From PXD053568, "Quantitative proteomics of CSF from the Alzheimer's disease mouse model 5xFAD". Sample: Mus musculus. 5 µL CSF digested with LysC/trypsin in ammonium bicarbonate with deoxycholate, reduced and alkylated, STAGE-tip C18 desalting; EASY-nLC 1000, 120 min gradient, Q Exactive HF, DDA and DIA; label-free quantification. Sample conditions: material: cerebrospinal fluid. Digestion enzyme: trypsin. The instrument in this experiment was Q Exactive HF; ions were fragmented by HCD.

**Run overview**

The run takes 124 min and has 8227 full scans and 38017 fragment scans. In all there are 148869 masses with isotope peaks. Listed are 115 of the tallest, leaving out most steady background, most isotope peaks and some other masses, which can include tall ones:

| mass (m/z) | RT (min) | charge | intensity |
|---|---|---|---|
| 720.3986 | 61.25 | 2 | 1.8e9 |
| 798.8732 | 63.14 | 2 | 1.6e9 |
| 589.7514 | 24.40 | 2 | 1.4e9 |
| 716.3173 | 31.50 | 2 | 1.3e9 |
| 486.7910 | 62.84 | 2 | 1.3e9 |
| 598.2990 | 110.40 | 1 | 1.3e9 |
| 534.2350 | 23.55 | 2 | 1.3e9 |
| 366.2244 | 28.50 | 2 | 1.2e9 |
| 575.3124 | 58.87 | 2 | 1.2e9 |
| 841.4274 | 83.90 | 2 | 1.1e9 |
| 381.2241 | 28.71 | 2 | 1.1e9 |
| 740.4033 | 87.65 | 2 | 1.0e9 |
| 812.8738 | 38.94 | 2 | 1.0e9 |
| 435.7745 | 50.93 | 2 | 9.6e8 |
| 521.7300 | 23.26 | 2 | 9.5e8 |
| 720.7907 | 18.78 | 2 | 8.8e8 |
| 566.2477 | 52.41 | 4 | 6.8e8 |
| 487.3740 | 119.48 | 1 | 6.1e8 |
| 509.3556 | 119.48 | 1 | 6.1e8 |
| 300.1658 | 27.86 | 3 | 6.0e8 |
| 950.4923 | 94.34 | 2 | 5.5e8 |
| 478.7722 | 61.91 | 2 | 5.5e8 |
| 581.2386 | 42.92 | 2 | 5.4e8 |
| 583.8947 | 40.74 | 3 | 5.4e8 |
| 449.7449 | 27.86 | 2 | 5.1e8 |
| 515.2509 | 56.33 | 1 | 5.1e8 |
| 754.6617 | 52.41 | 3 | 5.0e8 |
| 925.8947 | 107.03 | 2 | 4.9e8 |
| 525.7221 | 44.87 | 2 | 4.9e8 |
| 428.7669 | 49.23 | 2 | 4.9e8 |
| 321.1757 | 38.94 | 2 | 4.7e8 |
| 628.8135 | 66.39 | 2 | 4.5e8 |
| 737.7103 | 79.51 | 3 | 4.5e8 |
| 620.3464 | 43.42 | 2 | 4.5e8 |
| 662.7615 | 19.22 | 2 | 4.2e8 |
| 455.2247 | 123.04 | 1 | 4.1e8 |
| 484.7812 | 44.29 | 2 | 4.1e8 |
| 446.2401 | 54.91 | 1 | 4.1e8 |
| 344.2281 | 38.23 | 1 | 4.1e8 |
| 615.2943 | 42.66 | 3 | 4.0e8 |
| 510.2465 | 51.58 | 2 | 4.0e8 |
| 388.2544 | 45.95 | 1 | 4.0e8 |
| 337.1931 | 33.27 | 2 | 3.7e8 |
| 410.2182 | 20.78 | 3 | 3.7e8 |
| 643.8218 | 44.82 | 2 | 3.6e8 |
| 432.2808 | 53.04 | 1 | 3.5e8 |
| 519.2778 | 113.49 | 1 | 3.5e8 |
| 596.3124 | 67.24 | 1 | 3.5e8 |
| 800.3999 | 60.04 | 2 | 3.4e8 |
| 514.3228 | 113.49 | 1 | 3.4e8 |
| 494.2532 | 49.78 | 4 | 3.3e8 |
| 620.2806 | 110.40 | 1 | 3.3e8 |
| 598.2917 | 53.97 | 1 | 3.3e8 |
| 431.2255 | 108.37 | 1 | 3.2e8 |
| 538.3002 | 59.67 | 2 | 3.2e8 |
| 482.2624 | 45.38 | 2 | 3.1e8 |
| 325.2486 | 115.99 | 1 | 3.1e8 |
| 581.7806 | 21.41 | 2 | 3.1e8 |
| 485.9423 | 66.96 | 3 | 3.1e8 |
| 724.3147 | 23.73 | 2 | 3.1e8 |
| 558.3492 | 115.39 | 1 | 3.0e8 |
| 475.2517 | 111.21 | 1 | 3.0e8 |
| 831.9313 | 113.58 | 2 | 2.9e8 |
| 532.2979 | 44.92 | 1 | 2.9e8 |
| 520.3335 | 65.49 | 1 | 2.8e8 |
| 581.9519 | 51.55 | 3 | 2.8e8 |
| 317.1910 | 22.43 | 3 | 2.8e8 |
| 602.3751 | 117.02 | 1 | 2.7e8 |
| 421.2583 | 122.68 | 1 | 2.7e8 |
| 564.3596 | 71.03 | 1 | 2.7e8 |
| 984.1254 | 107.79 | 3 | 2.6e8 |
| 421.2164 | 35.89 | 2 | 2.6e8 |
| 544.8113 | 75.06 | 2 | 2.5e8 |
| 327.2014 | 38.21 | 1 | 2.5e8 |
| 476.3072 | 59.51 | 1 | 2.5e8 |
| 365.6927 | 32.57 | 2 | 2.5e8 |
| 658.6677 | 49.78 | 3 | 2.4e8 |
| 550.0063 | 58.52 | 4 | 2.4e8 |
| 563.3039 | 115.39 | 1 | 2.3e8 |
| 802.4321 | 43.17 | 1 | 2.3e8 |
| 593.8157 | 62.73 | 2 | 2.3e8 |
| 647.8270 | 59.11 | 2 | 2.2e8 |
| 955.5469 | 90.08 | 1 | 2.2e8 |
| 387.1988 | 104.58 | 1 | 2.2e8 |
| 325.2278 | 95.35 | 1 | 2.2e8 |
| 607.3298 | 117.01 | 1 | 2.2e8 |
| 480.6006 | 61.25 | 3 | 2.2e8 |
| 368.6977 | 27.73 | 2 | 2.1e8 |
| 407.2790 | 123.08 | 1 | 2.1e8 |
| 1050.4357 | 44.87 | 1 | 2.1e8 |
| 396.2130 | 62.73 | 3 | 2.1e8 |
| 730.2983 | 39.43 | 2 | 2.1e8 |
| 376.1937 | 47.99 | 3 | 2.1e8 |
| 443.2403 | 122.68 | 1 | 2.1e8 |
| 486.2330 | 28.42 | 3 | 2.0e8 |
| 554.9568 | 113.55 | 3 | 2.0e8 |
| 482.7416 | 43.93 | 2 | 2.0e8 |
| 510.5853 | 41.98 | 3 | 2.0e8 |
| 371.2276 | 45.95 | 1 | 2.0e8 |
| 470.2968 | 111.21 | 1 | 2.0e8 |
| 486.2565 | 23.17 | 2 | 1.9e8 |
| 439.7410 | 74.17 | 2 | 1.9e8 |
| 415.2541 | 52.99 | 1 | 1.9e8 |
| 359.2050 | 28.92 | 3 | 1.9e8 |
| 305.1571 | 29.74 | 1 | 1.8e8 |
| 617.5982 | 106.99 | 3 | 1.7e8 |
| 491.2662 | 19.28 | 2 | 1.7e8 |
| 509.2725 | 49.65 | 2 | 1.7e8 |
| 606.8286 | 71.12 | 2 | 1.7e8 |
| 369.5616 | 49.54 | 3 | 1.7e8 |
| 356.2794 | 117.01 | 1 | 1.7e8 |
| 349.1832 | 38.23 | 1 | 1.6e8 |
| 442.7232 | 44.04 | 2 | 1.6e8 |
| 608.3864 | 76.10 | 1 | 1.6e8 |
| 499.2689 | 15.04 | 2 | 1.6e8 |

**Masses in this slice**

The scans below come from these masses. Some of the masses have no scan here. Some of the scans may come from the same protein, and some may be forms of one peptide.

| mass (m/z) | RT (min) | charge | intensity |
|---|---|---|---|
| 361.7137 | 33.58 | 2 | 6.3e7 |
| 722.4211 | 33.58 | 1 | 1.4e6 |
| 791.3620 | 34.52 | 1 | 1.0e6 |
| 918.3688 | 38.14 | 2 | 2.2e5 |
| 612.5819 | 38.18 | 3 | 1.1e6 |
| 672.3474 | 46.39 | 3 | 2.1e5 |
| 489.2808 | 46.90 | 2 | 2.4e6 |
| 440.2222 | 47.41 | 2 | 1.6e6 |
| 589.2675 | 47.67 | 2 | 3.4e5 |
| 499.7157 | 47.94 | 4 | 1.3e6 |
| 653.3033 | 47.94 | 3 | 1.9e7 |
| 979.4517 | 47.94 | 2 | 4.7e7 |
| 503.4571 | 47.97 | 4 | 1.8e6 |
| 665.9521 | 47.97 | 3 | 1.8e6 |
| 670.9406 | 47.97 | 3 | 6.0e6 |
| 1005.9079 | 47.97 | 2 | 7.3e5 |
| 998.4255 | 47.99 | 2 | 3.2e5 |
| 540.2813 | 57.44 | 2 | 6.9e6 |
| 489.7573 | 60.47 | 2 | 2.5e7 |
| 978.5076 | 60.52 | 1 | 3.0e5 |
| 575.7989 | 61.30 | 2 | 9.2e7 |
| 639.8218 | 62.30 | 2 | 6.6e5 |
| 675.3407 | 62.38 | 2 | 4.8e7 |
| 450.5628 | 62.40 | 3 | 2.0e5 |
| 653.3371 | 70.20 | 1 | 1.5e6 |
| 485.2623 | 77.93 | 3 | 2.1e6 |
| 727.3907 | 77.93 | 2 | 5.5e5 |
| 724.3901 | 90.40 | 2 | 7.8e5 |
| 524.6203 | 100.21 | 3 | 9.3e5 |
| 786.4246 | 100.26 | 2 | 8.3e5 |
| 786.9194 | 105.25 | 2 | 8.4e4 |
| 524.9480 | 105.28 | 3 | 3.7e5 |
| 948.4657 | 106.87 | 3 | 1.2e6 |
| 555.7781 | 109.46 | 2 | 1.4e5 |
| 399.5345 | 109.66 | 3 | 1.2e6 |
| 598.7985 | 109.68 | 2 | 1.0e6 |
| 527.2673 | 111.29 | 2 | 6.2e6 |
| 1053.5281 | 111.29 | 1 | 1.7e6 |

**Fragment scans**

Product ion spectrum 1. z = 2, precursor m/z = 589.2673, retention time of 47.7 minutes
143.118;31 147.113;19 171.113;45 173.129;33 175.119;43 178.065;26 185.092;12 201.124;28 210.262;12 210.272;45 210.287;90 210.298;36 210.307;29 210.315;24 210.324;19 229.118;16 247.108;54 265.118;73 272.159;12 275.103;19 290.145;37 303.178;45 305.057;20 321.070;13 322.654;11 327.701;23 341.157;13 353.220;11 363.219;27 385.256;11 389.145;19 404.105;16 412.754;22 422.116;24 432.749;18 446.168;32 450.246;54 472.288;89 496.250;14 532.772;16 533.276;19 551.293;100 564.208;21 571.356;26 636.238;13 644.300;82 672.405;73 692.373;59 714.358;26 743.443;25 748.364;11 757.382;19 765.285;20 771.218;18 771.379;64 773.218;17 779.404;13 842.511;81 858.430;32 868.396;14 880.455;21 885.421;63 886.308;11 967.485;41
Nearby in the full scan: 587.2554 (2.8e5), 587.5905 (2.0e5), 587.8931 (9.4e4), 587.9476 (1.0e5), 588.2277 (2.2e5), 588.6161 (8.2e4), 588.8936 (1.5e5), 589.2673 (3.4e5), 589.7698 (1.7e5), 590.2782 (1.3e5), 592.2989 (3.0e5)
Identified fragments:
175.119  y1
450.246  y4
551.293  y5
714.358  y6
771.379  y7
885.421  y8
868.396  y8-NH3
275.103  b2-H2O
389.145  b3-H2O
446.168  b4-H2O
265.118  a2
Possible sequences: {"EYNGYTGAFR": "99%"}
From: Serotransferrin (Tf, Q921I1)

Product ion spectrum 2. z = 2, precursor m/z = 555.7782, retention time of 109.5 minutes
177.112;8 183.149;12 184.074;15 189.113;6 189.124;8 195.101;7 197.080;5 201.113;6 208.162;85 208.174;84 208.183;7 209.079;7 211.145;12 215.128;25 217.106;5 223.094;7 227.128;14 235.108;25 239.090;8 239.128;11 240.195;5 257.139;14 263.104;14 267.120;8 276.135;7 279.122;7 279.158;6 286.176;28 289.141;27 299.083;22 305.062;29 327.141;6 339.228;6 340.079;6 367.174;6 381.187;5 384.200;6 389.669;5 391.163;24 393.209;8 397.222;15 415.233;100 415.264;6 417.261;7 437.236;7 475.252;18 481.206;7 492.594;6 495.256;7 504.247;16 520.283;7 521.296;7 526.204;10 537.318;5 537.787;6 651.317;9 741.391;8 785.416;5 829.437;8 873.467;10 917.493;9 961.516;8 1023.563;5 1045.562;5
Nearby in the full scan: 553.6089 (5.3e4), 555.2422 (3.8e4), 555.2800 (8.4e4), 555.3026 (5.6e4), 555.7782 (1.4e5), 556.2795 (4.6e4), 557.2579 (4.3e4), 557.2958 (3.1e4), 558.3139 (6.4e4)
Identified fragments:
189.124  y2
286.176  y3
263.104  b2
391.163  b3
504.247  b4
651.317  b5
235.108  a2
Possible sequences: {"DFQLFSSPLG": "85%"}
From: Serotransferrin (Tf, Q921I1)

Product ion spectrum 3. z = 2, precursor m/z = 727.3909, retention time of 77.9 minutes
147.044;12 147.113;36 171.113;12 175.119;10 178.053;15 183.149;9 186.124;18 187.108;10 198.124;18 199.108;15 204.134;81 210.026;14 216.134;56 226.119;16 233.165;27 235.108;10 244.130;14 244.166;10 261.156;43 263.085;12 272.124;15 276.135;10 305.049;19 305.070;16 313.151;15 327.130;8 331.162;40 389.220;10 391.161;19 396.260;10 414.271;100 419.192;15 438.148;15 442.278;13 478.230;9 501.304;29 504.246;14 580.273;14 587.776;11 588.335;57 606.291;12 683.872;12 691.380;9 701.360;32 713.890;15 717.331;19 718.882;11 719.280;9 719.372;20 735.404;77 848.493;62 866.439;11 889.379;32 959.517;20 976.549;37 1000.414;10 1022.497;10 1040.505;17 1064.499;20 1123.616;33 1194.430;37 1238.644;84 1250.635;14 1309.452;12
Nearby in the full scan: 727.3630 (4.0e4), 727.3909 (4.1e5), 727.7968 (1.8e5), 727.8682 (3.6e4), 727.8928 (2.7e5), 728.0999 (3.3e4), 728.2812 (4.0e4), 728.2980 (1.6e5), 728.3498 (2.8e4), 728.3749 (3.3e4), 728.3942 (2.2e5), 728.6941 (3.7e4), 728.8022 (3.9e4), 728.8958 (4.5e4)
Identified fragments:
147.113  y1
204.134  y2
414.271  y4
501.304  y5
588.335  y6
735.404  y7
848.493  y8
976.549  y9
1123.616  y10
1238.644  y11
683.872  y12++
216.134  b2
331.162  b3
478.230  b4
606.291  b5
719.372  b6
866.439  b7
1040.505  b9
1250.635  b11
186.124  y2-H2O
187.108  y2-NH3
396.260  y4-H2O
959.517  y9-NH3
198.124  b2-H2O
199.108  b2-NH3
313.151  b3-H2O
701.360  b6-H2O
1022.497  b9-H2O
691.380  a6
718.882  precursor-NH3++
171.113  LG internal
235.108  FS internal
244.130  KD internal
272.124  SSP internal
276.135  FQ internal
391.161  DFQ internal
419.192  FSSP internal
Possible sequences: {"SKDFQLFSSPLGK": "99%"}
From: Serotransferrin (Tf, Q921I1)
Probably mixed in: FLQDTFGSDGLPR, charge 2, m/z 726.86; its peaks: y1 175.119, b3 389.220, y4 442.278, b4 504.246, y10 1064.499

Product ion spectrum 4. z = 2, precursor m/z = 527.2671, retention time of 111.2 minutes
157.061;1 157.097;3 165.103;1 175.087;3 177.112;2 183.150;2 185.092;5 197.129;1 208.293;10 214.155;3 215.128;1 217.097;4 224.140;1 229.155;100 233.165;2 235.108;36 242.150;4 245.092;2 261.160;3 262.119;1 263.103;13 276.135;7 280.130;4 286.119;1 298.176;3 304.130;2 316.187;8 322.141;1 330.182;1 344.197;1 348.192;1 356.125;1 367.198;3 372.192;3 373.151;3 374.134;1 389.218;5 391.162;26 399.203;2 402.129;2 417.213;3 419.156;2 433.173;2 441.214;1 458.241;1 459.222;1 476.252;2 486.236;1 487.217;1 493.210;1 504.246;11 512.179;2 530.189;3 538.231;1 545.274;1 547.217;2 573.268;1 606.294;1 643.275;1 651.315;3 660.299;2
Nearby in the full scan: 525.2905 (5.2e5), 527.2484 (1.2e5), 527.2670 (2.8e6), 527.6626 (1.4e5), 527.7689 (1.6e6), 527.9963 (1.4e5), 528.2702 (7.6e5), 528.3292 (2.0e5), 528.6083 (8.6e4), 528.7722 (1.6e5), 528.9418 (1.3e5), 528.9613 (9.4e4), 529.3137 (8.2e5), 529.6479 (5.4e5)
Compared with scan 2, this peptide measures about 57.02 Da lighter. The peaks in common include scan 2's b2, b3, b4 and b5. Shifted by that mass: scan 2's y3 to 229.155 (y2 here).
Identified fragments:
229.155  y2
316.187  y3
263.103  b2
391.162  b3
504.246  b4
651.315  b5
298.176  y3-H2O
245.092  b2-H2O
373.151  b3-H2O
374.134  b3-NH3
486.236  b4-H2O
487.217  b4-NH3
235.108  a2
476.252  a4
157.097  SP-CO internal
185.092  SP internal
214.155  QL-CO internal
233.165  LF-CO internal
242.150  QL internal
261.160  LF internal
276.135  FQ internal
304.130  FSS-H2O internal
322.141  FSS internal
330.182  LFS-H2O internal
348.192  LFS internal
389.218  FQL internal
Possible sequences: {"DFQLFSSPL": "99%"}
From: Serotransferrin (Tf, Q921I1)

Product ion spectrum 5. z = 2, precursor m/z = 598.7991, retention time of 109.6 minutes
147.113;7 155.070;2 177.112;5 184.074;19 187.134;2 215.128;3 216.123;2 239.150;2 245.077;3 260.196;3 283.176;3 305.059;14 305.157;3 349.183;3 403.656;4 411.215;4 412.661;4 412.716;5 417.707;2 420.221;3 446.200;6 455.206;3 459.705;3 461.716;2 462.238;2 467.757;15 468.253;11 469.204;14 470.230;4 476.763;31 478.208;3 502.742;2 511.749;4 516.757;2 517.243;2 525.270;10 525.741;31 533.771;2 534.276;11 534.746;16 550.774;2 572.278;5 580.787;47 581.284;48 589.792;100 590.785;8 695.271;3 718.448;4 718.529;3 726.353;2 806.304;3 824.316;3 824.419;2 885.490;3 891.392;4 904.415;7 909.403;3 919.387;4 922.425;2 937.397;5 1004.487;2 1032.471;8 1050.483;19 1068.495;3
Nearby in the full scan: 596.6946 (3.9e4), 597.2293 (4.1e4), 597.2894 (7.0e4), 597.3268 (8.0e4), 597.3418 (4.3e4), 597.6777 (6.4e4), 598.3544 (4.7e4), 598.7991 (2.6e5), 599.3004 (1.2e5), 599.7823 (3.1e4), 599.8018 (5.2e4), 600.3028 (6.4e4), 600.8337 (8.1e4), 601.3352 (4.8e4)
Identified fragments:
147.113  y1
260.196  y2
726.353  y5
420.221  y6++
476.763  y7++
534.276  y8++
245.077  b2
824.316  b6
937.397  b7
1050.483  b8
411.215  y6-H2O++
467.757  y7-H2O++
468.253  y7-NH3++
525.270  y8-H2O++
806.304  b6-H2O
919.387  b7-H2O
1032.471  b8-H2O
909.403  a7
589.792  precursor-H2O++
Possible sequences: {"EDLIWEILK + a calcium ion in place of two protons (+37.947 Da) (site open)": "90%"}
From: Serotransferrin (Tf, Q921I1)

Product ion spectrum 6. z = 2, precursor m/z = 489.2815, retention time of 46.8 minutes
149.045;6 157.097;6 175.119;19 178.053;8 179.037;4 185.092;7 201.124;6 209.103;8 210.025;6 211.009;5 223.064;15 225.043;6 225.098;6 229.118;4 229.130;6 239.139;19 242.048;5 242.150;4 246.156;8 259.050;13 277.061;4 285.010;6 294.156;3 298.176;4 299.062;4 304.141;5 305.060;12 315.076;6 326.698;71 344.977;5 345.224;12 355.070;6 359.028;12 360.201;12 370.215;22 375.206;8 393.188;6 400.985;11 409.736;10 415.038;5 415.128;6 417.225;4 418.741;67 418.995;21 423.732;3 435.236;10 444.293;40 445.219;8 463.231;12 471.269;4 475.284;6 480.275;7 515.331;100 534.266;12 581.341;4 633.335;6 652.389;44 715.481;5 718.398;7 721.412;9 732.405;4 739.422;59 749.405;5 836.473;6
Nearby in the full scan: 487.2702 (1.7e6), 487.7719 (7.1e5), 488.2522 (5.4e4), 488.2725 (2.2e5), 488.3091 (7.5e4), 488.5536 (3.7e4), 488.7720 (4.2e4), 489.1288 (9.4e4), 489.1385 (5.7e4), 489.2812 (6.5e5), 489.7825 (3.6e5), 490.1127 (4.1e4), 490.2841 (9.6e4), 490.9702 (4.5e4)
Identified fragments:
175.119  y1
246.156  y2
345.224  y3
444.293  y4
515.331  y5
652.389  y6
326.698  y6++
739.422  y7
370.215  y7++
836.473  y8
418.741  y8++
239.139  b2
463.231  b4
534.266  b5
633.335  b6
732.405  b7
229.130  y2-NH3
721.412  y7-H2O
409.736  y8-H2O++
445.219  b4-H2O
298.176  a3
435.236  a4
480.275  precursor-H2O++
157.097  PS-CO internal
185.092  PS internal
209.103  HA internal
225.098  SH internal
393.188  PSHA internal
Possible sequences: {"(fo)-IPSHAVVAR": "85%"}
From: Serotransferrin (Tf, Q921I1)

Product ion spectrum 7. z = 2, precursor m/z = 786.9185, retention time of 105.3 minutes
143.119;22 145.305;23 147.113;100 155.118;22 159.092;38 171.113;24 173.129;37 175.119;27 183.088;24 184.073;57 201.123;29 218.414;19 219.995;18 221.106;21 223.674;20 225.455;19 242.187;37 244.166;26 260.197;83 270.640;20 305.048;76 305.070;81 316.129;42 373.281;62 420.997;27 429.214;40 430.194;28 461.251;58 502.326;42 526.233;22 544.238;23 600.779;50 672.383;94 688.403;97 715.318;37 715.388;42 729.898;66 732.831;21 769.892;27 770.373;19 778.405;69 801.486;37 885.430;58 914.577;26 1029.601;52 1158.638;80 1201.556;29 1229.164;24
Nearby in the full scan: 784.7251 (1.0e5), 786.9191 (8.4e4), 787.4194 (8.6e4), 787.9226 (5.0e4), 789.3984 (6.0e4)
Identified fragments:
147.113  y1
260.197  y2
373.281  y3
502.326  y4
688.403  y5
801.486  y6
914.577  y7
1029.601  y8
1158.638  y9
672.383  y11++
729.898  y12++
544.238  b5
885.430  b8
600.779  b10++
242.187  y2-H2O
526.233  b5-H2O
778.405  precursor-NH3++
316.129  WE internal
429.214  IWE internal
430.194  N(deam)GKE internal
159.092  W immonium
Possible sequences: {"NN(deam)GKEDLIWEILK": "98%"}
From: Serotransferrin (Tf, Q921I1)

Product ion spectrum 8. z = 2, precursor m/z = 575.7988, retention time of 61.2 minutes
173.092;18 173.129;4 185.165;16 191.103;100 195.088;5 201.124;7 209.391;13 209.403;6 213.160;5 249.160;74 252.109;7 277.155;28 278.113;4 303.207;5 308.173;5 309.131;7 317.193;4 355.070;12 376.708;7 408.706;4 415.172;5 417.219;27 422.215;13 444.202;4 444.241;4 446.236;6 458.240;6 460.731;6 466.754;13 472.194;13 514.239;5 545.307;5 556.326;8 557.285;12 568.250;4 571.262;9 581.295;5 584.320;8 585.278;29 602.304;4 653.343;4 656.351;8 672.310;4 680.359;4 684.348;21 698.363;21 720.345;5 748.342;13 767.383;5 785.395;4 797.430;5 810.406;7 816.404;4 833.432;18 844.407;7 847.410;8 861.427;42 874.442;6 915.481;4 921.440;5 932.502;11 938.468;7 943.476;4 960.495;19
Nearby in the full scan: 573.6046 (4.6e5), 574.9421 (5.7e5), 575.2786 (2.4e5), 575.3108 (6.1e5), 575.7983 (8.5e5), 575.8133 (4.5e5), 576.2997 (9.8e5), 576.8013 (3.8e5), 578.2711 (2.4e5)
Identified fragments:
191.103  y2
874.442  y8
277.155  b2
584.320  b5
698.363  b6
861.427  b7
960.495  b8
173.092  y2-H2O
680.359  b6-H2O
844.407  b7-NH3
422.215  b7-H2O++
943.476  b8-NH3
249.160  a2
556.326  a5
833.432  a7
932.502  a8
173.129  VT-CO internal
195.088  GH internal
201.124  VT internal
252.109  HN internal
278.113  NY internal
308.173  LGH internal
309.131  GHN internal
415.172  HNY internal
472.194  GHNY internal
514.239  HNYV internal
Possible sequences: {"LYLGHNYVTA": "98%"}
From: Serotransferrin (Tf, Q921I1)

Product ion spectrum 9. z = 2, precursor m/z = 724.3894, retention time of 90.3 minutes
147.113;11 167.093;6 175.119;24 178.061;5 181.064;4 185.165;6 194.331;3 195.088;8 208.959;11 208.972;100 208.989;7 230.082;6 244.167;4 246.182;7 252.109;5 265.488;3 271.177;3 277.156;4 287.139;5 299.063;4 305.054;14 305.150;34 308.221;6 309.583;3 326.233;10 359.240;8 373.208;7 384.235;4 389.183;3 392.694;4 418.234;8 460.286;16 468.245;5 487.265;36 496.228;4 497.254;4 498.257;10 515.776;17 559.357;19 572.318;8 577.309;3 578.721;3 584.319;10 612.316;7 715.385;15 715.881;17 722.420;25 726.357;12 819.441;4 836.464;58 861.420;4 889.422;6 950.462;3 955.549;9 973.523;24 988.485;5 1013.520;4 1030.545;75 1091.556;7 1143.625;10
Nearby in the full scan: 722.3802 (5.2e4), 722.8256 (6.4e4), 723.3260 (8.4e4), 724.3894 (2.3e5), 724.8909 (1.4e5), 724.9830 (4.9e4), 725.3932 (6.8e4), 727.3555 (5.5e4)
Identified fragments:
175.119  y1
359.240  y3
460.286  y4
559.357  y5
722.420  y6
836.464  y7
973.523  y8
487.265  y8++
1030.545  y9
515.776  y9++
1143.625  y10
572.318  y10++
305.150  b2
418.234  b3
612.316  b5
726.357  b6
889.422  b7
988.485  b8
271.177  y2-NH3
819.441  y7-NH3
1013.520  y9-NH3
287.139  b2-H2O
277.156  a2
584.319  a5
715.385  precursor-H2O++
715.881  precursor-NH3++
167.093  GH-CO internal
195.088  GH internal
252.109  HN internal
Possible sequences: {"(fo)-LYLGHNYVTAIR": "85%"}
From: Serotransferrin (Tf, Q921I1)

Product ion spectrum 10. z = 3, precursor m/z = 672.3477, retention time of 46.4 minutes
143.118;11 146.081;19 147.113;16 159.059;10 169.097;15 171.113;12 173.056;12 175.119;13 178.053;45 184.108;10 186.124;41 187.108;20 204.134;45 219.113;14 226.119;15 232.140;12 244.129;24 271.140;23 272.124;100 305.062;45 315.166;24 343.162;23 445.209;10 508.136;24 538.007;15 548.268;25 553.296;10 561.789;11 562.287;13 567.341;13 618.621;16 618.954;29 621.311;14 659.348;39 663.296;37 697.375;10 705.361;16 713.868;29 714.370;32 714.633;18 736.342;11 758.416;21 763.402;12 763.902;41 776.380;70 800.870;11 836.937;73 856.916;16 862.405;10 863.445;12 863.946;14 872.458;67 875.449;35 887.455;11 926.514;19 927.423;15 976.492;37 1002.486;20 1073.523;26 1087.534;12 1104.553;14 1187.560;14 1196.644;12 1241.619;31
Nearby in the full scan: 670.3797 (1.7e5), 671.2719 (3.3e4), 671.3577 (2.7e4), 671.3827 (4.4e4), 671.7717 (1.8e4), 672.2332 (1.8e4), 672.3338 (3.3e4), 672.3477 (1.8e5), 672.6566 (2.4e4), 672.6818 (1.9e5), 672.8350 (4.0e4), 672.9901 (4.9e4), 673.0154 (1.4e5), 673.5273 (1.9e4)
Identified fragments:
147.113  y1
204.134  y2
548.268  y5
663.296  y6
776.380  y7
875.449  y8
976.492  y9
1104.553  y10
1241.619  y11
621.311  y11++
713.868  y12++
763.402  y13++
836.937  y14++
872.458  y15++
173.056  b2
272.124  b3
343.162  b4
186.124  y2-H2O
187.108  y2-NH3
315.166  y3-H2O
1087.534  y10-NH3
705.361  y12-NH3++
863.445  y15-H2O++
863.946  y15-NH3++
561.789  b10-H2O++
562.287  b10-NH3++
244.129  a3
143.118  VA-CO internal
171.113  VA internal
219.113  AF internal
714.370  y12++ 13C
Possible sequences: {"GDVAFVK(cam)HQTVLDNTEGK": "90%"}
From: Serotransferrin (Tf, Q921I1)

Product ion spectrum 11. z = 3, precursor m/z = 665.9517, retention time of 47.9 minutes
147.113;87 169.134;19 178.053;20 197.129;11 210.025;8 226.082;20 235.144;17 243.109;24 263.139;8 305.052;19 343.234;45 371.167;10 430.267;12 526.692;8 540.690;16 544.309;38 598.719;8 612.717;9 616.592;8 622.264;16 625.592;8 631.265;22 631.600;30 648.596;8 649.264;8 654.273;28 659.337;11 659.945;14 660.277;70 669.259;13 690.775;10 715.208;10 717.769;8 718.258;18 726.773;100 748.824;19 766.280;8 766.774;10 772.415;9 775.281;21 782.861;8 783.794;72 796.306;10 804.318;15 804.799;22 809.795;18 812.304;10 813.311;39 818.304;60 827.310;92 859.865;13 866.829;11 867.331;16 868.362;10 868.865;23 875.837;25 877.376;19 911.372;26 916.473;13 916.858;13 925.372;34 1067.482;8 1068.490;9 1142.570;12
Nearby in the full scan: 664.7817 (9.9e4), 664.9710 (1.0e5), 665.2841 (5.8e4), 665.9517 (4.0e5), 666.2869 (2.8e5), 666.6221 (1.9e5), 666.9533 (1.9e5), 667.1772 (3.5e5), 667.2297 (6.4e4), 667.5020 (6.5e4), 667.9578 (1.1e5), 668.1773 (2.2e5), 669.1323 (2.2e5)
Identified fragments:
147.113  y1
343.234  y3
430.267  y4
544.309  y5
659.337  y6
772.415  y7
916.473  y9
748.824  y14++
877.376  y16++
243.109  b2
371.167  b3
868.362  y16-H2O++
868.865  y16-NH3++
226.082  b2-NH3
659.945  precursor-H2O+++
660.277  precursor-NH3+++
Possible sequences: {"NQQEGVC(cam)PEGSIDNSPVK with a calcium ion in place of two protons (+37.947 Da); the site is not settled": "90%"}
From: Serotransferrin (Tf, Q921I1)

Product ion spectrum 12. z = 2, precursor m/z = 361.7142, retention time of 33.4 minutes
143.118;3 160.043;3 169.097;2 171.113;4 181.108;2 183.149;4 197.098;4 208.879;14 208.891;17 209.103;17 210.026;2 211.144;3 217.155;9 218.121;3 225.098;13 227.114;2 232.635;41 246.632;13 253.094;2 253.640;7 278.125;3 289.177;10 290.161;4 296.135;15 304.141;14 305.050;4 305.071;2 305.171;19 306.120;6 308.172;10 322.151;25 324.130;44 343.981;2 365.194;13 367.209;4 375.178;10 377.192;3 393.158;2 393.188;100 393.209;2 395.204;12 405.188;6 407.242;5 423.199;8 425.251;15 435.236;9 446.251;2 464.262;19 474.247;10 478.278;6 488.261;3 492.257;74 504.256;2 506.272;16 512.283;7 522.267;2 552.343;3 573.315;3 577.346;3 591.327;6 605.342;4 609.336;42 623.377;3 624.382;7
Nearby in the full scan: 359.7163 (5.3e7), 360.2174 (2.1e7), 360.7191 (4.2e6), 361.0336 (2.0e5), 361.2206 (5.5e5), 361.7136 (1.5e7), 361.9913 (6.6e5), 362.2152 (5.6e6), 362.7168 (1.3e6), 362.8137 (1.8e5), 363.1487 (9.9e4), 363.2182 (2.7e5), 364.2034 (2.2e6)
Identified fragments:
217.155  y2
425.251  y4
512.283  y5
609.336  y6
305.171  y6++
211.144  b2
435.236  b4
218.121  b4++
506.272  b5
253.640  b5++
605.342  b6
407.242  y4-H2O
591.327  y6-H2O
488.261  b5-H2O
183.149  a2
478.278  a5
577.346  a6
278.125  SHA-H2O internal
296.135  SHA internal
304.141  PSH-H2O internal
308.172  HAV internal
322.151  PSH internal
393.188  PSHA internal
395.204  SHAV internal
492.257  PSHAV internal
Possible sequences: {"IPSHAVV": "99%"}
From: Serotransferrin (Tf, Q921I1)

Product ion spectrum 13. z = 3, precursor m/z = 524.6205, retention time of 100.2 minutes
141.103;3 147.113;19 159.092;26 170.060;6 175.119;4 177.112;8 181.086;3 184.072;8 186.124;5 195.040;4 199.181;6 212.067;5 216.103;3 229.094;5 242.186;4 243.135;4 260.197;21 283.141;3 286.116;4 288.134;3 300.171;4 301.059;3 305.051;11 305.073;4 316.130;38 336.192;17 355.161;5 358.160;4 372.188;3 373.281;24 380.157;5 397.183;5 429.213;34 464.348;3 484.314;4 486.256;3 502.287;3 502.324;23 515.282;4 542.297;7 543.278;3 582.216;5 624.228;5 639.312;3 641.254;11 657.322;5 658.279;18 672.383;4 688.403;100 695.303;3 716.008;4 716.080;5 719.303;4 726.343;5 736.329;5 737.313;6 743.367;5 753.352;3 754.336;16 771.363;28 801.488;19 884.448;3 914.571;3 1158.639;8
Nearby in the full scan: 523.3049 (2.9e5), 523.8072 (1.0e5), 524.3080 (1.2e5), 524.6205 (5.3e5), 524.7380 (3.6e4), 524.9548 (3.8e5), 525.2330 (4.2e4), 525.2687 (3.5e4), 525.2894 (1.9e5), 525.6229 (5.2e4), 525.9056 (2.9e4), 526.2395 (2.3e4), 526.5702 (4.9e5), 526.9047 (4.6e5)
Compared with scan 7, this peptide measures about 0.98 Da lighter. Recurring here: that scan's y2, y3, y4, y5, y6, y7, y9 and y11++. Shifted by that mass: that scan's b8 to 884.448.
Identified fragments:
147.113  y1
260.197  y2
373.281  y3
502.324  y4
688.403  y5
801.488  y6
914.571  y7
1158.639  y9
672.383  y11++
229.094  b2
286.116  b3
658.279  b6
771.363  b7
884.448  b8
242.186  y2-H2O
484.314  y4-H2O
336.192  y5-NH3++
212.067  b2-NH3
397.183  b4-NH3
641.254  b6-NH3
753.352  b7-H2O
754.336  b7-NH3
743.367  a7
186.124  GK internal
243.135  EI internal
288.134  WE-CO internal
300.171  IW internal
316.130  WE internal
358.160  EDL internal
429.213  IWE internal
486.256  KEDL internal
542.297  LIWE internal
159.092  W immonium
Possible sequences: {"NNGKEDLIWEILK": "99%"}
From: Serotransferrin (Tf, Q921I1)

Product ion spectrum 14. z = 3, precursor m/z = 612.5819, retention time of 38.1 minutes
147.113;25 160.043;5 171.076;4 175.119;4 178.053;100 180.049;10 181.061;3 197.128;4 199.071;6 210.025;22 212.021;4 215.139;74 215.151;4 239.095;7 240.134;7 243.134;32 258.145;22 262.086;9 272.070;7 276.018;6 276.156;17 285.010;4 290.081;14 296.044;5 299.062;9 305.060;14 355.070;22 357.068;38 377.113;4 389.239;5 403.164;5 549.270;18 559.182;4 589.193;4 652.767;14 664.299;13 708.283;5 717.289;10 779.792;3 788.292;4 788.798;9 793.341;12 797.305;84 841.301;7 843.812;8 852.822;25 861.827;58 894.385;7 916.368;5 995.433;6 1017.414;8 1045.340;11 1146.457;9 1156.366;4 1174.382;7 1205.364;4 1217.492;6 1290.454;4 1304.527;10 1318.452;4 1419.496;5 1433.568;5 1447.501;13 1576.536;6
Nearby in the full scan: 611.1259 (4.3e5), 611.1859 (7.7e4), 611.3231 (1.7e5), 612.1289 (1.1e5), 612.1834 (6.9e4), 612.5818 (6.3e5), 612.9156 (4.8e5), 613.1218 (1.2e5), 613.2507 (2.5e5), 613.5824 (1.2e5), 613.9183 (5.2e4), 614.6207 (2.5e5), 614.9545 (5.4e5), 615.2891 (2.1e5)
Identified fragments:
147.113  y1
276.156  y2
389.239  y3
549.270  y4
664.299  y5
793.341  y6
894.385  y7
995.433  y8
1146.457  y9
1217.492  y10
1304.527  y11
652.767  y11++
1433.568  y12
717.289  y12++
797.305  y13++
861.827  y14++
243.134  b2
403.164  b3
841.301  b7
1447.501  b12
258.145  y2-H2O
708.283  y12-H2O++
788.292  y13-H2O++
788.798  y13-NH3++
852.822  y14-H2O++
215.139  a2
1419.496  a12
262.086  EC(cam)-CO internal
272.070  EC(cam)-H2O internal
290.081  EC(cam) internal
377.113  C(cam)ES internal
Possible sequences: {"IEC(cam)ESAETTEDC(cam)IEK plus a sodium ion in place of a proton (+21.982 Da), site not determined": "90%"}
From: Serotransferrin (Tf, Q921I1)

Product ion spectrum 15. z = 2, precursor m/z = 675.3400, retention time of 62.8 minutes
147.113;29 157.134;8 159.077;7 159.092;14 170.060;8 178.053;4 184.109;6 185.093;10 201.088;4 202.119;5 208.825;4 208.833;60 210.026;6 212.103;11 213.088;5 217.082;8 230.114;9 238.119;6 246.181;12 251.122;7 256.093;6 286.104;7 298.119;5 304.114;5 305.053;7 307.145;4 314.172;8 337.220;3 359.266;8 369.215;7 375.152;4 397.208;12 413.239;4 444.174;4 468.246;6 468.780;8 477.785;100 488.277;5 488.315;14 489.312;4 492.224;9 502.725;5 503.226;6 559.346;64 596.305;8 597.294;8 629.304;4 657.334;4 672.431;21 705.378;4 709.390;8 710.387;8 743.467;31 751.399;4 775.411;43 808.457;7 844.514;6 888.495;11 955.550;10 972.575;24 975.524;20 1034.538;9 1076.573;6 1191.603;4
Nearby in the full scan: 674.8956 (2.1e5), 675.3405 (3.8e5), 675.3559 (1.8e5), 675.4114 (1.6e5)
Identified fragments:
147.113  y1
775.411  y6
888.495  y7
975.524  y8
1076.573  y9
1191.603  y10
596.305  y10++
159.077  b2
375.152  b4
657.334  y5-NH3
256.093  b3-H2O
444.174  b5-H2O
286.104  SDT-H2O internal
304.114  SDT internal
159.092  W immonium
Possible sequences: {"ASDTSITWNNLK": "99%"}
From: Serotransferrin (Tf, Q921I1)

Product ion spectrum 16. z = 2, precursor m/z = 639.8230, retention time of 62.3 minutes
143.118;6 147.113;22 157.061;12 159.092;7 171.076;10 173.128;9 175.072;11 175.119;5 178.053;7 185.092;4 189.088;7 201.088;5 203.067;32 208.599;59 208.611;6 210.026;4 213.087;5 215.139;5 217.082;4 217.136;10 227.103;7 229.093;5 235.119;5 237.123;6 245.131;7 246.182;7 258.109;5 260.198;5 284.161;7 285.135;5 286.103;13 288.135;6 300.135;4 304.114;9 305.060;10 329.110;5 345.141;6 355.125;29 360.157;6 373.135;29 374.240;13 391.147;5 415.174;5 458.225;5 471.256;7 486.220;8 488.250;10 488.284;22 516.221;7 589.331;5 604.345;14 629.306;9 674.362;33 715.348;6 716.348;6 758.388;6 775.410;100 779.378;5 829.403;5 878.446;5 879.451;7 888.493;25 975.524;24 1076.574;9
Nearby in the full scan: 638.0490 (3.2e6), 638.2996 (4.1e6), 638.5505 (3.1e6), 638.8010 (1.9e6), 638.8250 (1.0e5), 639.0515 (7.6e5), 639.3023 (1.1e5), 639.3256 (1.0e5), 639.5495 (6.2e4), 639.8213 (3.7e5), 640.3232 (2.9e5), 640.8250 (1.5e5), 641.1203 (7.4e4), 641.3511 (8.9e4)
Compared with scan 15, this peptide measures about 71.03 Da lighter. Shared peaks include that scan's y1, y6, y7, y8 and y9. Moved by the same mass: that scan's b4 to 304.114 (b3 here).
Identified fragments:
147.113  y1
260.198  y2
374.240  y3
488.284  y4
674.362  y5
775.410  y6
888.493  y7
975.524  y8
1076.574  y9
203.067  b2
304.114  b3
391.147  b4
471.256  y4-NH3
758.388  y6-NH3
286.103  b3-H2O
373.135  b4-H2O
486.220  b5-H2O
175.072  a2
171.076  TS-H2O internal
189.088  TS internal
215.139  IT internal
217.082  DT internal
229.093  NN internal
288.135  TW internal
415.174  WNN internal
488.250  SITW internal
516.221  TWNN internal
159.092  W immonium
Possible sequences: {"SDTSITWNNLK": "99%"}
From: Serotransferrin (Tf, Q921I1)

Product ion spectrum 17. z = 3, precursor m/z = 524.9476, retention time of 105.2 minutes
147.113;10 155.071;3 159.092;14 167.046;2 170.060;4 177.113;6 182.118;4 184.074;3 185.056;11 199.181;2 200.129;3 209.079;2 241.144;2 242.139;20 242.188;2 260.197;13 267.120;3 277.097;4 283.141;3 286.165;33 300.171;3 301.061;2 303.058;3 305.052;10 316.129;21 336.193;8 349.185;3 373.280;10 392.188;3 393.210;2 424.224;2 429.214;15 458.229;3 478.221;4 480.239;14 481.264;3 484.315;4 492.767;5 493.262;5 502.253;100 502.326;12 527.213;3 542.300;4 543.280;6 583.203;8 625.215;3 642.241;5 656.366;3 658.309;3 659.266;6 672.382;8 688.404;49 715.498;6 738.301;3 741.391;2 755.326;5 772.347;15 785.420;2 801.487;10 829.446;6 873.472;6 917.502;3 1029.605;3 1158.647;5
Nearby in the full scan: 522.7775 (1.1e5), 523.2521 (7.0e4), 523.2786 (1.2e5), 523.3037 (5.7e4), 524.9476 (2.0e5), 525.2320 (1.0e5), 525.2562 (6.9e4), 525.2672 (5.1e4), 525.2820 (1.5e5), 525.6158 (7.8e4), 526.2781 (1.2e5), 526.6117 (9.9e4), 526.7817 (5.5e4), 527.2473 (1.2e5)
The same neutral mass as scan 7, at another charge and at about the same time. Shared peaks include scan 7's y2, y3, y4, y5, y6, y8, y9 and y11++.
Identified fragments:
147.113  y1
260.197  y2
373.280  y3
502.326  y4
688.404  y5
801.487  y6
1029.605  y8
1158.647  y9
672.382  y11++
659.266  b6
772.347  b7
242.188  y2-H2O
484.315  y4-H2O
336.193  y5-NH3++
527.213  b5-NH3
642.241  b6-NH3
755.326  b7-NH3
429.214  IWE internal
542.300  LIWE internal
159.092  W immonium
Possible sequences: {"NN(deam)GKEDLIWEILK": "95%", "N(deam)NGKEDLIWEILK": "5%"}
The doubt is over which residue is modified.
From: Serotransferrin (Tf, Q921I1)

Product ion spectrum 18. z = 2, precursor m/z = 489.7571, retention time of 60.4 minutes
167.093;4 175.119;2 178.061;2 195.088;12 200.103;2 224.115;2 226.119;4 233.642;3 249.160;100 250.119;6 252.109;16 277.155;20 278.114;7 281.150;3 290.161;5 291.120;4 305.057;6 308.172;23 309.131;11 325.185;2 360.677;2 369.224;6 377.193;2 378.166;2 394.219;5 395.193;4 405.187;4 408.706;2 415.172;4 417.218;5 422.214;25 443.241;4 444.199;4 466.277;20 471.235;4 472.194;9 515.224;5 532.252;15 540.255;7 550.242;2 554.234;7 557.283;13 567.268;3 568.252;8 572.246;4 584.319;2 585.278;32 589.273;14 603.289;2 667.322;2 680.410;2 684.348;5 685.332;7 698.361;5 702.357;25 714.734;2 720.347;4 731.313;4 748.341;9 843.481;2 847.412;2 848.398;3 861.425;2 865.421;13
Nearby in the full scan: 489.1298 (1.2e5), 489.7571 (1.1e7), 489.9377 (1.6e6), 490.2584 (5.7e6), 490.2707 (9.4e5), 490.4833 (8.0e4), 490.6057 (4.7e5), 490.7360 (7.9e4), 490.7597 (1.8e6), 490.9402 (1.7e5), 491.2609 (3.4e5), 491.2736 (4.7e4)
Compared with scan 8, the neutral mass is about 172.08 Da lighter. Recurring here: that scan's b2, b5, b6 and b7. Shifted by that mass: scan 8's y8 to 702.357 (y6 here).
Identified fragments:
281.150  y2
395.193  y3
532.252  y4
589.273  y5
702.357  y6
865.421  y7
277.155  b2
584.319  b5
698.361  b6
861.425  b7
378.166  y3-NH3
515.224  y4-NH3
572.246  y5-NH3
685.332  y6-NH3
848.398  y7-NH3
422.214  b7-H2O++
249.160  a2
167.093  GH-CO internal
195.088  GH internal
224.115  HN-CO internal
250.119  NY-CO internal
252.109  HN internal
278.114  NY internal
308.172  LGH internal
309.131  GHN internal
415.172  HNY internal
471.235  YLGH internal
472.194  GHNY internal
Possible sequences: {"LYLGHNYV": "99%"}
From: Serotransferrin (Tf, Q921I1)

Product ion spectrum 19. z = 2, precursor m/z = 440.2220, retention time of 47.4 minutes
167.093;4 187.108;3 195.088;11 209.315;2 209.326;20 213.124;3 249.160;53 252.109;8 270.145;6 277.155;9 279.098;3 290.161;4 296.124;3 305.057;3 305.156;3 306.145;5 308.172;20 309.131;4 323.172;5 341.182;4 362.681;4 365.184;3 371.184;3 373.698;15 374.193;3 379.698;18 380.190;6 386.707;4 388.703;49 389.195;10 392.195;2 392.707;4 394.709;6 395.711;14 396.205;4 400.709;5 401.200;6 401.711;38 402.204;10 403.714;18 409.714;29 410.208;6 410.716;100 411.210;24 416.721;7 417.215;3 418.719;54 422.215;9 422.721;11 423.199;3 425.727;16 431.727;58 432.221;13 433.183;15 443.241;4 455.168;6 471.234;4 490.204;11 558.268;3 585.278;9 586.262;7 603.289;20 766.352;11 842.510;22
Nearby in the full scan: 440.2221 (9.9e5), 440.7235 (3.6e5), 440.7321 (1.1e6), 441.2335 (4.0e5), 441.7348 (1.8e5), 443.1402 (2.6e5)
Compared with scan 18, the neutral mass is about 99.07 Da lighter. Recurring here: scan 18's b2. Shifted by that mass: scan 18's y3 to 296.124 (y2 here), y4 to 433.183 (y3 here), y5 to 490.204 (y4 here), y6 to 603.289 (y5 here), y7 to 766.352 (y6 here).
Identified fragments:
296.124  y2
433.183  y3
490.204  y4
603.289  y5
766.352  y6
277.155  b2
279.098  y2-NH3
586.262  y5-NH3
249.160  a2
Possible sequences: {"LYLGHNY": "90%"}
From: Serotransferrin (Tf, Q921I1)

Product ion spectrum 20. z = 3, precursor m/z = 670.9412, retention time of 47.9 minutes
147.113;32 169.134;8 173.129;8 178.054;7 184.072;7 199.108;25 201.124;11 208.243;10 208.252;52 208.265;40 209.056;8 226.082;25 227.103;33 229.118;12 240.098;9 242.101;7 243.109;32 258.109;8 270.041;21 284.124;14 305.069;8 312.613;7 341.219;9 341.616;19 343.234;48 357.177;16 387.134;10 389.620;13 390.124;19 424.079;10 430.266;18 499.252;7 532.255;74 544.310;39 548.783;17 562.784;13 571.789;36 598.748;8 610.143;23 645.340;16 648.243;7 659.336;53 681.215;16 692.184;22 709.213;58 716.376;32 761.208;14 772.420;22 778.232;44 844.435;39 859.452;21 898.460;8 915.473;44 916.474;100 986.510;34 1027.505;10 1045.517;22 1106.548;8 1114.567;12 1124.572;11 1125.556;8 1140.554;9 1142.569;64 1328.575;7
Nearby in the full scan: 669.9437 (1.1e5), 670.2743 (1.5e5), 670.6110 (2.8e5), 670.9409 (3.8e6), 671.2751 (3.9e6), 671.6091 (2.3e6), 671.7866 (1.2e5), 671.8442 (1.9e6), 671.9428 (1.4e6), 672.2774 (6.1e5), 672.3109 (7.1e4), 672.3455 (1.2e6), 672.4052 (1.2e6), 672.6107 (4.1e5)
Against scan 11, the neutral mass is about 14.97 Da heavier. Shared peaks include scan 11's b2, y1, y3, y4, y5, y6, y7 and y9.
Identified fragments:
147.113  y1
343.234  y3
430.266  y4
544.310  y5
659.336  y6
772.420  y7
859.452  y8
916.474  y9
1045.517  y10
1142.569  y11
571.789  y11++
243.109  b2
610.143  b5
709.213  b6
898.460  y9-H2O
1027.505  y10-H2O
562.784  y11-H2O++
226.082  b2-NH3
692.184  b6-NH3
681.215  a6
173.129  SI-CO internal
199.108  PE-CO internal
201.124  SI internal
227.103  PE internal
229.118  ID internal
284.124  PEG internal
387.134  C(cam)PE internal
Possible sequences: {"NQQEGVC(cam)PEGSIDNSPVK and an iron(III) ion in place of three protons (+52.911 Da), position not fixed by the fragments": "90%"}
From: Serotransferrin (Tf, Q921I1)

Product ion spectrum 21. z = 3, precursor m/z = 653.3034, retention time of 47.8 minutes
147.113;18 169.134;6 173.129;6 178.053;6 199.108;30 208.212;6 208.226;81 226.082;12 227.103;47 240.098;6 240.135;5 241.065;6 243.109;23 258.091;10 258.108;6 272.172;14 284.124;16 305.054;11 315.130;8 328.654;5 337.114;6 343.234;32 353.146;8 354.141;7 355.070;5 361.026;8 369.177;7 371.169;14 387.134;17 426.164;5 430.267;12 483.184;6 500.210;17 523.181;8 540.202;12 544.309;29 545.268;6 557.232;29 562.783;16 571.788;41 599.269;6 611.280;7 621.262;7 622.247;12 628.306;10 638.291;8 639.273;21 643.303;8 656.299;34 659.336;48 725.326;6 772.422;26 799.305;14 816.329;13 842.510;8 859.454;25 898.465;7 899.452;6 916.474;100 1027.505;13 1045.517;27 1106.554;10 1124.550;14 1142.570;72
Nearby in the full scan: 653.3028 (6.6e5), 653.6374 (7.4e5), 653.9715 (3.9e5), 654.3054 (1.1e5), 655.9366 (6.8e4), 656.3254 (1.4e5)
Relative to scan 11, the neutral mass is about 37.94 Da lighter. Shared peaks include that scan's b3, y1, y3, y4, y5, y6, y7 and y9.
Identified fragments:
147.113  y1
343.234  y3
430.267  y4
544.309  y5
659.336  y6
772.422  y7
859.454  y8
916.474  y9
1045.517  y10
1142.570  y11
571.788  y11++
243.109  b2
371.169  b3
500.210  b4
557.232  b5
656.299  b6
816.329  b7
898.465  y9-H2O
899.452  y9-NH3
1027.505  y10-H2O
1124.550  y11-H2O
562.783  y11-H2O++
226.082  b2-NH3
354.141  b3-NH3
483.184  b4-NH3
540.202  b5-NH3
638.291  b6-H2O
639.273  b6-NH3
799.305  b7-NH3
628.306  a6
199.108  PE-CO internal
227.103  PE internal
240.098  QE-H2O internal
258.091  C(cam)P internal
258.108  QE internal
284.124  PEG internal
315.130  QEG internal
387.134  C(cam)PE internal
599.269  PEGSID internal
Possible sequences: {"NQQEGVC(cam)PEGSIDNSPVK": "99%"}
From: Serotransferrin (Tf, Q921I1)

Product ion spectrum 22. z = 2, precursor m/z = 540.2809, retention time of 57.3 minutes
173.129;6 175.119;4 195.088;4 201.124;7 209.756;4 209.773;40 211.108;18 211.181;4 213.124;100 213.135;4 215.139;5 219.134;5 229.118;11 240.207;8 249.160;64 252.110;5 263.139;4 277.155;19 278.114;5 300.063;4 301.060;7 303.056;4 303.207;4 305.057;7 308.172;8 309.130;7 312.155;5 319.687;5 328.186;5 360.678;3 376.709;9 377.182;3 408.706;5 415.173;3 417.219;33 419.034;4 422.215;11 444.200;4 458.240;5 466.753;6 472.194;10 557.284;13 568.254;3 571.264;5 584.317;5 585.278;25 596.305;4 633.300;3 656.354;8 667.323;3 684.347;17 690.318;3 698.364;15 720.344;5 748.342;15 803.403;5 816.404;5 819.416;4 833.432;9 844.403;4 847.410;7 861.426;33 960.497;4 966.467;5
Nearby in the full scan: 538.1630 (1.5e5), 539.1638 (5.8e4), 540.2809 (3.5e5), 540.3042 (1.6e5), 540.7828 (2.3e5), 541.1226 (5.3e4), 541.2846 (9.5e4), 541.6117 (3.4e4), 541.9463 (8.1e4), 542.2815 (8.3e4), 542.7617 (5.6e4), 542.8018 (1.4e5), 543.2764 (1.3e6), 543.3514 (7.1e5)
Against scan 8, this peptide measures about 71.04 Da lighter. Recurring here: that scan's b2, b5, b6, b7 and b8. Shifted by that mass: scan 8's y8 to 803.403 (y7 here).
Identified fragments:
219.134  y2
633.300  y5
690.318  y6
803.403  y7
966.467  y8
277.155  b2
584.317  b5
698.364  b6
861.426  b7
960.497  b8
201.124  y2-H2O
844.403  b7-NH3
422.215  b7-H2O++
249.160  a2
833.432  a7
308.172  LGH internal
309.130  GHN internal
377.182  NYV internal
415.173  HNY internal
472.194  GHNY internal
Possible sequences: {"LYLGHNYVT": "99%"}
From: Serotransferrin (Tf, Q921I1)

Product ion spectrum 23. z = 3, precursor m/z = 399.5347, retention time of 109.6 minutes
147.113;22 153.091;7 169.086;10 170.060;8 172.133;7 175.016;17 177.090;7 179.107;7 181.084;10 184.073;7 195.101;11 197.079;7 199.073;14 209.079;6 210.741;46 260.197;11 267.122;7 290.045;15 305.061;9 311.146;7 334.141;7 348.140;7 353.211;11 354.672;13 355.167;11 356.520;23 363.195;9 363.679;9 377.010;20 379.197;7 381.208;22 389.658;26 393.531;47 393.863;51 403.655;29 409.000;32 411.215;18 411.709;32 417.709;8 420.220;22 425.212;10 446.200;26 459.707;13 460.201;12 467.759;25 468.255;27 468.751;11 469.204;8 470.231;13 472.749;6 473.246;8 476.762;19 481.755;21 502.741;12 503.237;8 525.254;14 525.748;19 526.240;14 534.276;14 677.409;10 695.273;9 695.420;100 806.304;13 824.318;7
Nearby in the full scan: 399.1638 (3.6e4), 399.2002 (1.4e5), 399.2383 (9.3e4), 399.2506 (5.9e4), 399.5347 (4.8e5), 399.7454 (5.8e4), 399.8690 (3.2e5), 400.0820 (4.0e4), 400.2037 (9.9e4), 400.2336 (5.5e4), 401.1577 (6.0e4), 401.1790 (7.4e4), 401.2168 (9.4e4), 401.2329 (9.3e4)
The same neutral mass as scan 5, in a different charge state and at about the same time. Recurring here: scan 5's b6, y1, y2, y6++, y7++ and y8++.
Identified fragments:
147.113  y1
260.197  y2
363.679  y5++
420.220  y6++
476.762  y7++
534.276  y8++
356.520  y8+++
824.318  b6
354.672  y5-H2O++
355.167  y5-NH3++
411.215  y6-H2O++
411.709  y6-NH3++
467.759  y7-H2O++
806.304  b6-H2O
393.531  precursor-H2O+++
393.863  precursor-H2O+++ 13C
Possible sequences: {"EDLIWEILK plus a calcium ion in place of two protons (+37.947 Da), site not determined": "90%"}
From: Serotransferrin (Tf, Q921I1)

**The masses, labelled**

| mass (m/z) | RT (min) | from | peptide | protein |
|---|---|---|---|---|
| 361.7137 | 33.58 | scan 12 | IPSHAVV | Tf |
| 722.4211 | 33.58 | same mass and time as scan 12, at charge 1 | IPSHAVV | Tf |
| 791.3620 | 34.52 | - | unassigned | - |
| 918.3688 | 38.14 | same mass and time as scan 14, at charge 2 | IEC(cam)ESAETTEDC(cam)IEK with a sodium ion in place of a proton (+21.982 Da); the site is not settled | Tf |
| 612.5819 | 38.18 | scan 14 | IEC(cam)ESAETTEDC(cam)IEK and a sodium ion in place of a proton (+21.982 Da), position not fixed by the fragments | Tf |
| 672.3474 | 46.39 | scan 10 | GDVAFVK(cam)HQTVLDNTEGK | Tf |
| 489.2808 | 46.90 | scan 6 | (fo)-IPSHAVVAR | Tf |
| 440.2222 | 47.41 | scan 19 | LYLGHNY | Tf |
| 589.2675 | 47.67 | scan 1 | EYNGYTGAFR | Tf |
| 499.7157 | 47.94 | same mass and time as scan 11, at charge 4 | NQQEGVC(cam)PEGSIDNSPVK with a calcium ion in place of two protons (+37.947 Da); the site is not settled | Tf |
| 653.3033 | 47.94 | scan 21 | NQQEGVC(cam)PEGSIDNSPVK | Tf |
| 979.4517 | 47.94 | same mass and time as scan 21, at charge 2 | NQQEGVC(cam)PEGSIDNSPVK | Tf |
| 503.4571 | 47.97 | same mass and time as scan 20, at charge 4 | NQQEGVC(cam)PEGSIDNSPVK and an iron(III) ion in place of three protons (+52.911 Da), position not fixed by the fragments | Tf |
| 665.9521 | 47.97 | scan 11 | NQQEGVC(cam)PEGSIDNSPVK and a calcium ion in place of two protons (+37.947 Da), position not fixed by the fragments | Tf |
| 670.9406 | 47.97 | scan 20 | NQQEGVC(cam)PEGSIDNSPVK with an iron(III) ion in place of three protons (+52.911 Da); the site is not settled | Tf |
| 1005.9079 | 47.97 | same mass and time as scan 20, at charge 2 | NQQEGVC(cam)PEGSIDNSPVK with an iron(III) ion in place of three protons (+52.911 Da) (unlocalised) | Tf |
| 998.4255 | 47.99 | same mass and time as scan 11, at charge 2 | NQQEGVC(cam)PEGSIDNSPVK with a calcium ion in place of two protons (+37.947 Da) (unlocalised) | Tf |
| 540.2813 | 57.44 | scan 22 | LYLGHNYVT | Tf |
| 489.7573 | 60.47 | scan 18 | LYLGHNYV | Tf |
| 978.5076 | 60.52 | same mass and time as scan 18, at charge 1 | LYLGHNYV | Tf |
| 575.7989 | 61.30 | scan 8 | LYLGHNYVTA | Tf |
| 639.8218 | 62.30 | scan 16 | SDTSITWNNLK | Tf |
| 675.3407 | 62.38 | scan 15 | ASDTSITWNNLK | Tf |
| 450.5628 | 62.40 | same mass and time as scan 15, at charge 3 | ASDTSITWNNLK | Tf |
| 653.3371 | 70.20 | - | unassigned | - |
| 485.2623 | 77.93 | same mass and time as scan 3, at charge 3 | SKDFQLFSSPLGK | Tf |
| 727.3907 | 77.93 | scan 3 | SKDFQLFSSPLGK | Tf |
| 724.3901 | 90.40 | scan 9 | (fo)-LYLGHNYVTAIR | Tf |
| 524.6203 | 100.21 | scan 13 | NNGKEDLIWEILK | Tf |
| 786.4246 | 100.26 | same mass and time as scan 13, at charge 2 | NNGKEDLIWEILK | Tf |
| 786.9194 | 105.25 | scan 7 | NN(deam)GKEDLIWEILK | Tf |
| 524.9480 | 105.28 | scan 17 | NN(deam)GKEDLIWEILK (site uncertain) | Tf |
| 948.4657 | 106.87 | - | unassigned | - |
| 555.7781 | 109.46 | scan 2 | DFQLFSSPLG | Tf |
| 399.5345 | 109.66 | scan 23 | EDLIWEILK + a calcium ion in place of two protons (+37.947 Da) (site open) | Tf |
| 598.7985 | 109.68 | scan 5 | EDLIWEILK with a calcium ion in place of two protons (+37.947 Da); the site is not settled | Tf |
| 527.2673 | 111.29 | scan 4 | DFQLFSSPL | Tf |
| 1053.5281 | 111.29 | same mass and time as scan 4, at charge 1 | DFQLFSSPL | Tf |

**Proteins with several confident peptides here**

- Scans 1, 2, 3, 4, 5, 6, 7, 8, 9, 10, 11, 12, 13, 14, 15, 16, 17, 18, 19, 20, 21, 22 and 23: 18 peptides of Serotransferrin (Tf, Q921I1). These scans cover residues 265-273, 275-287, 298-310, 332-361, 384-398, 456-467, 533-542 and 548-565 of its 697 residues.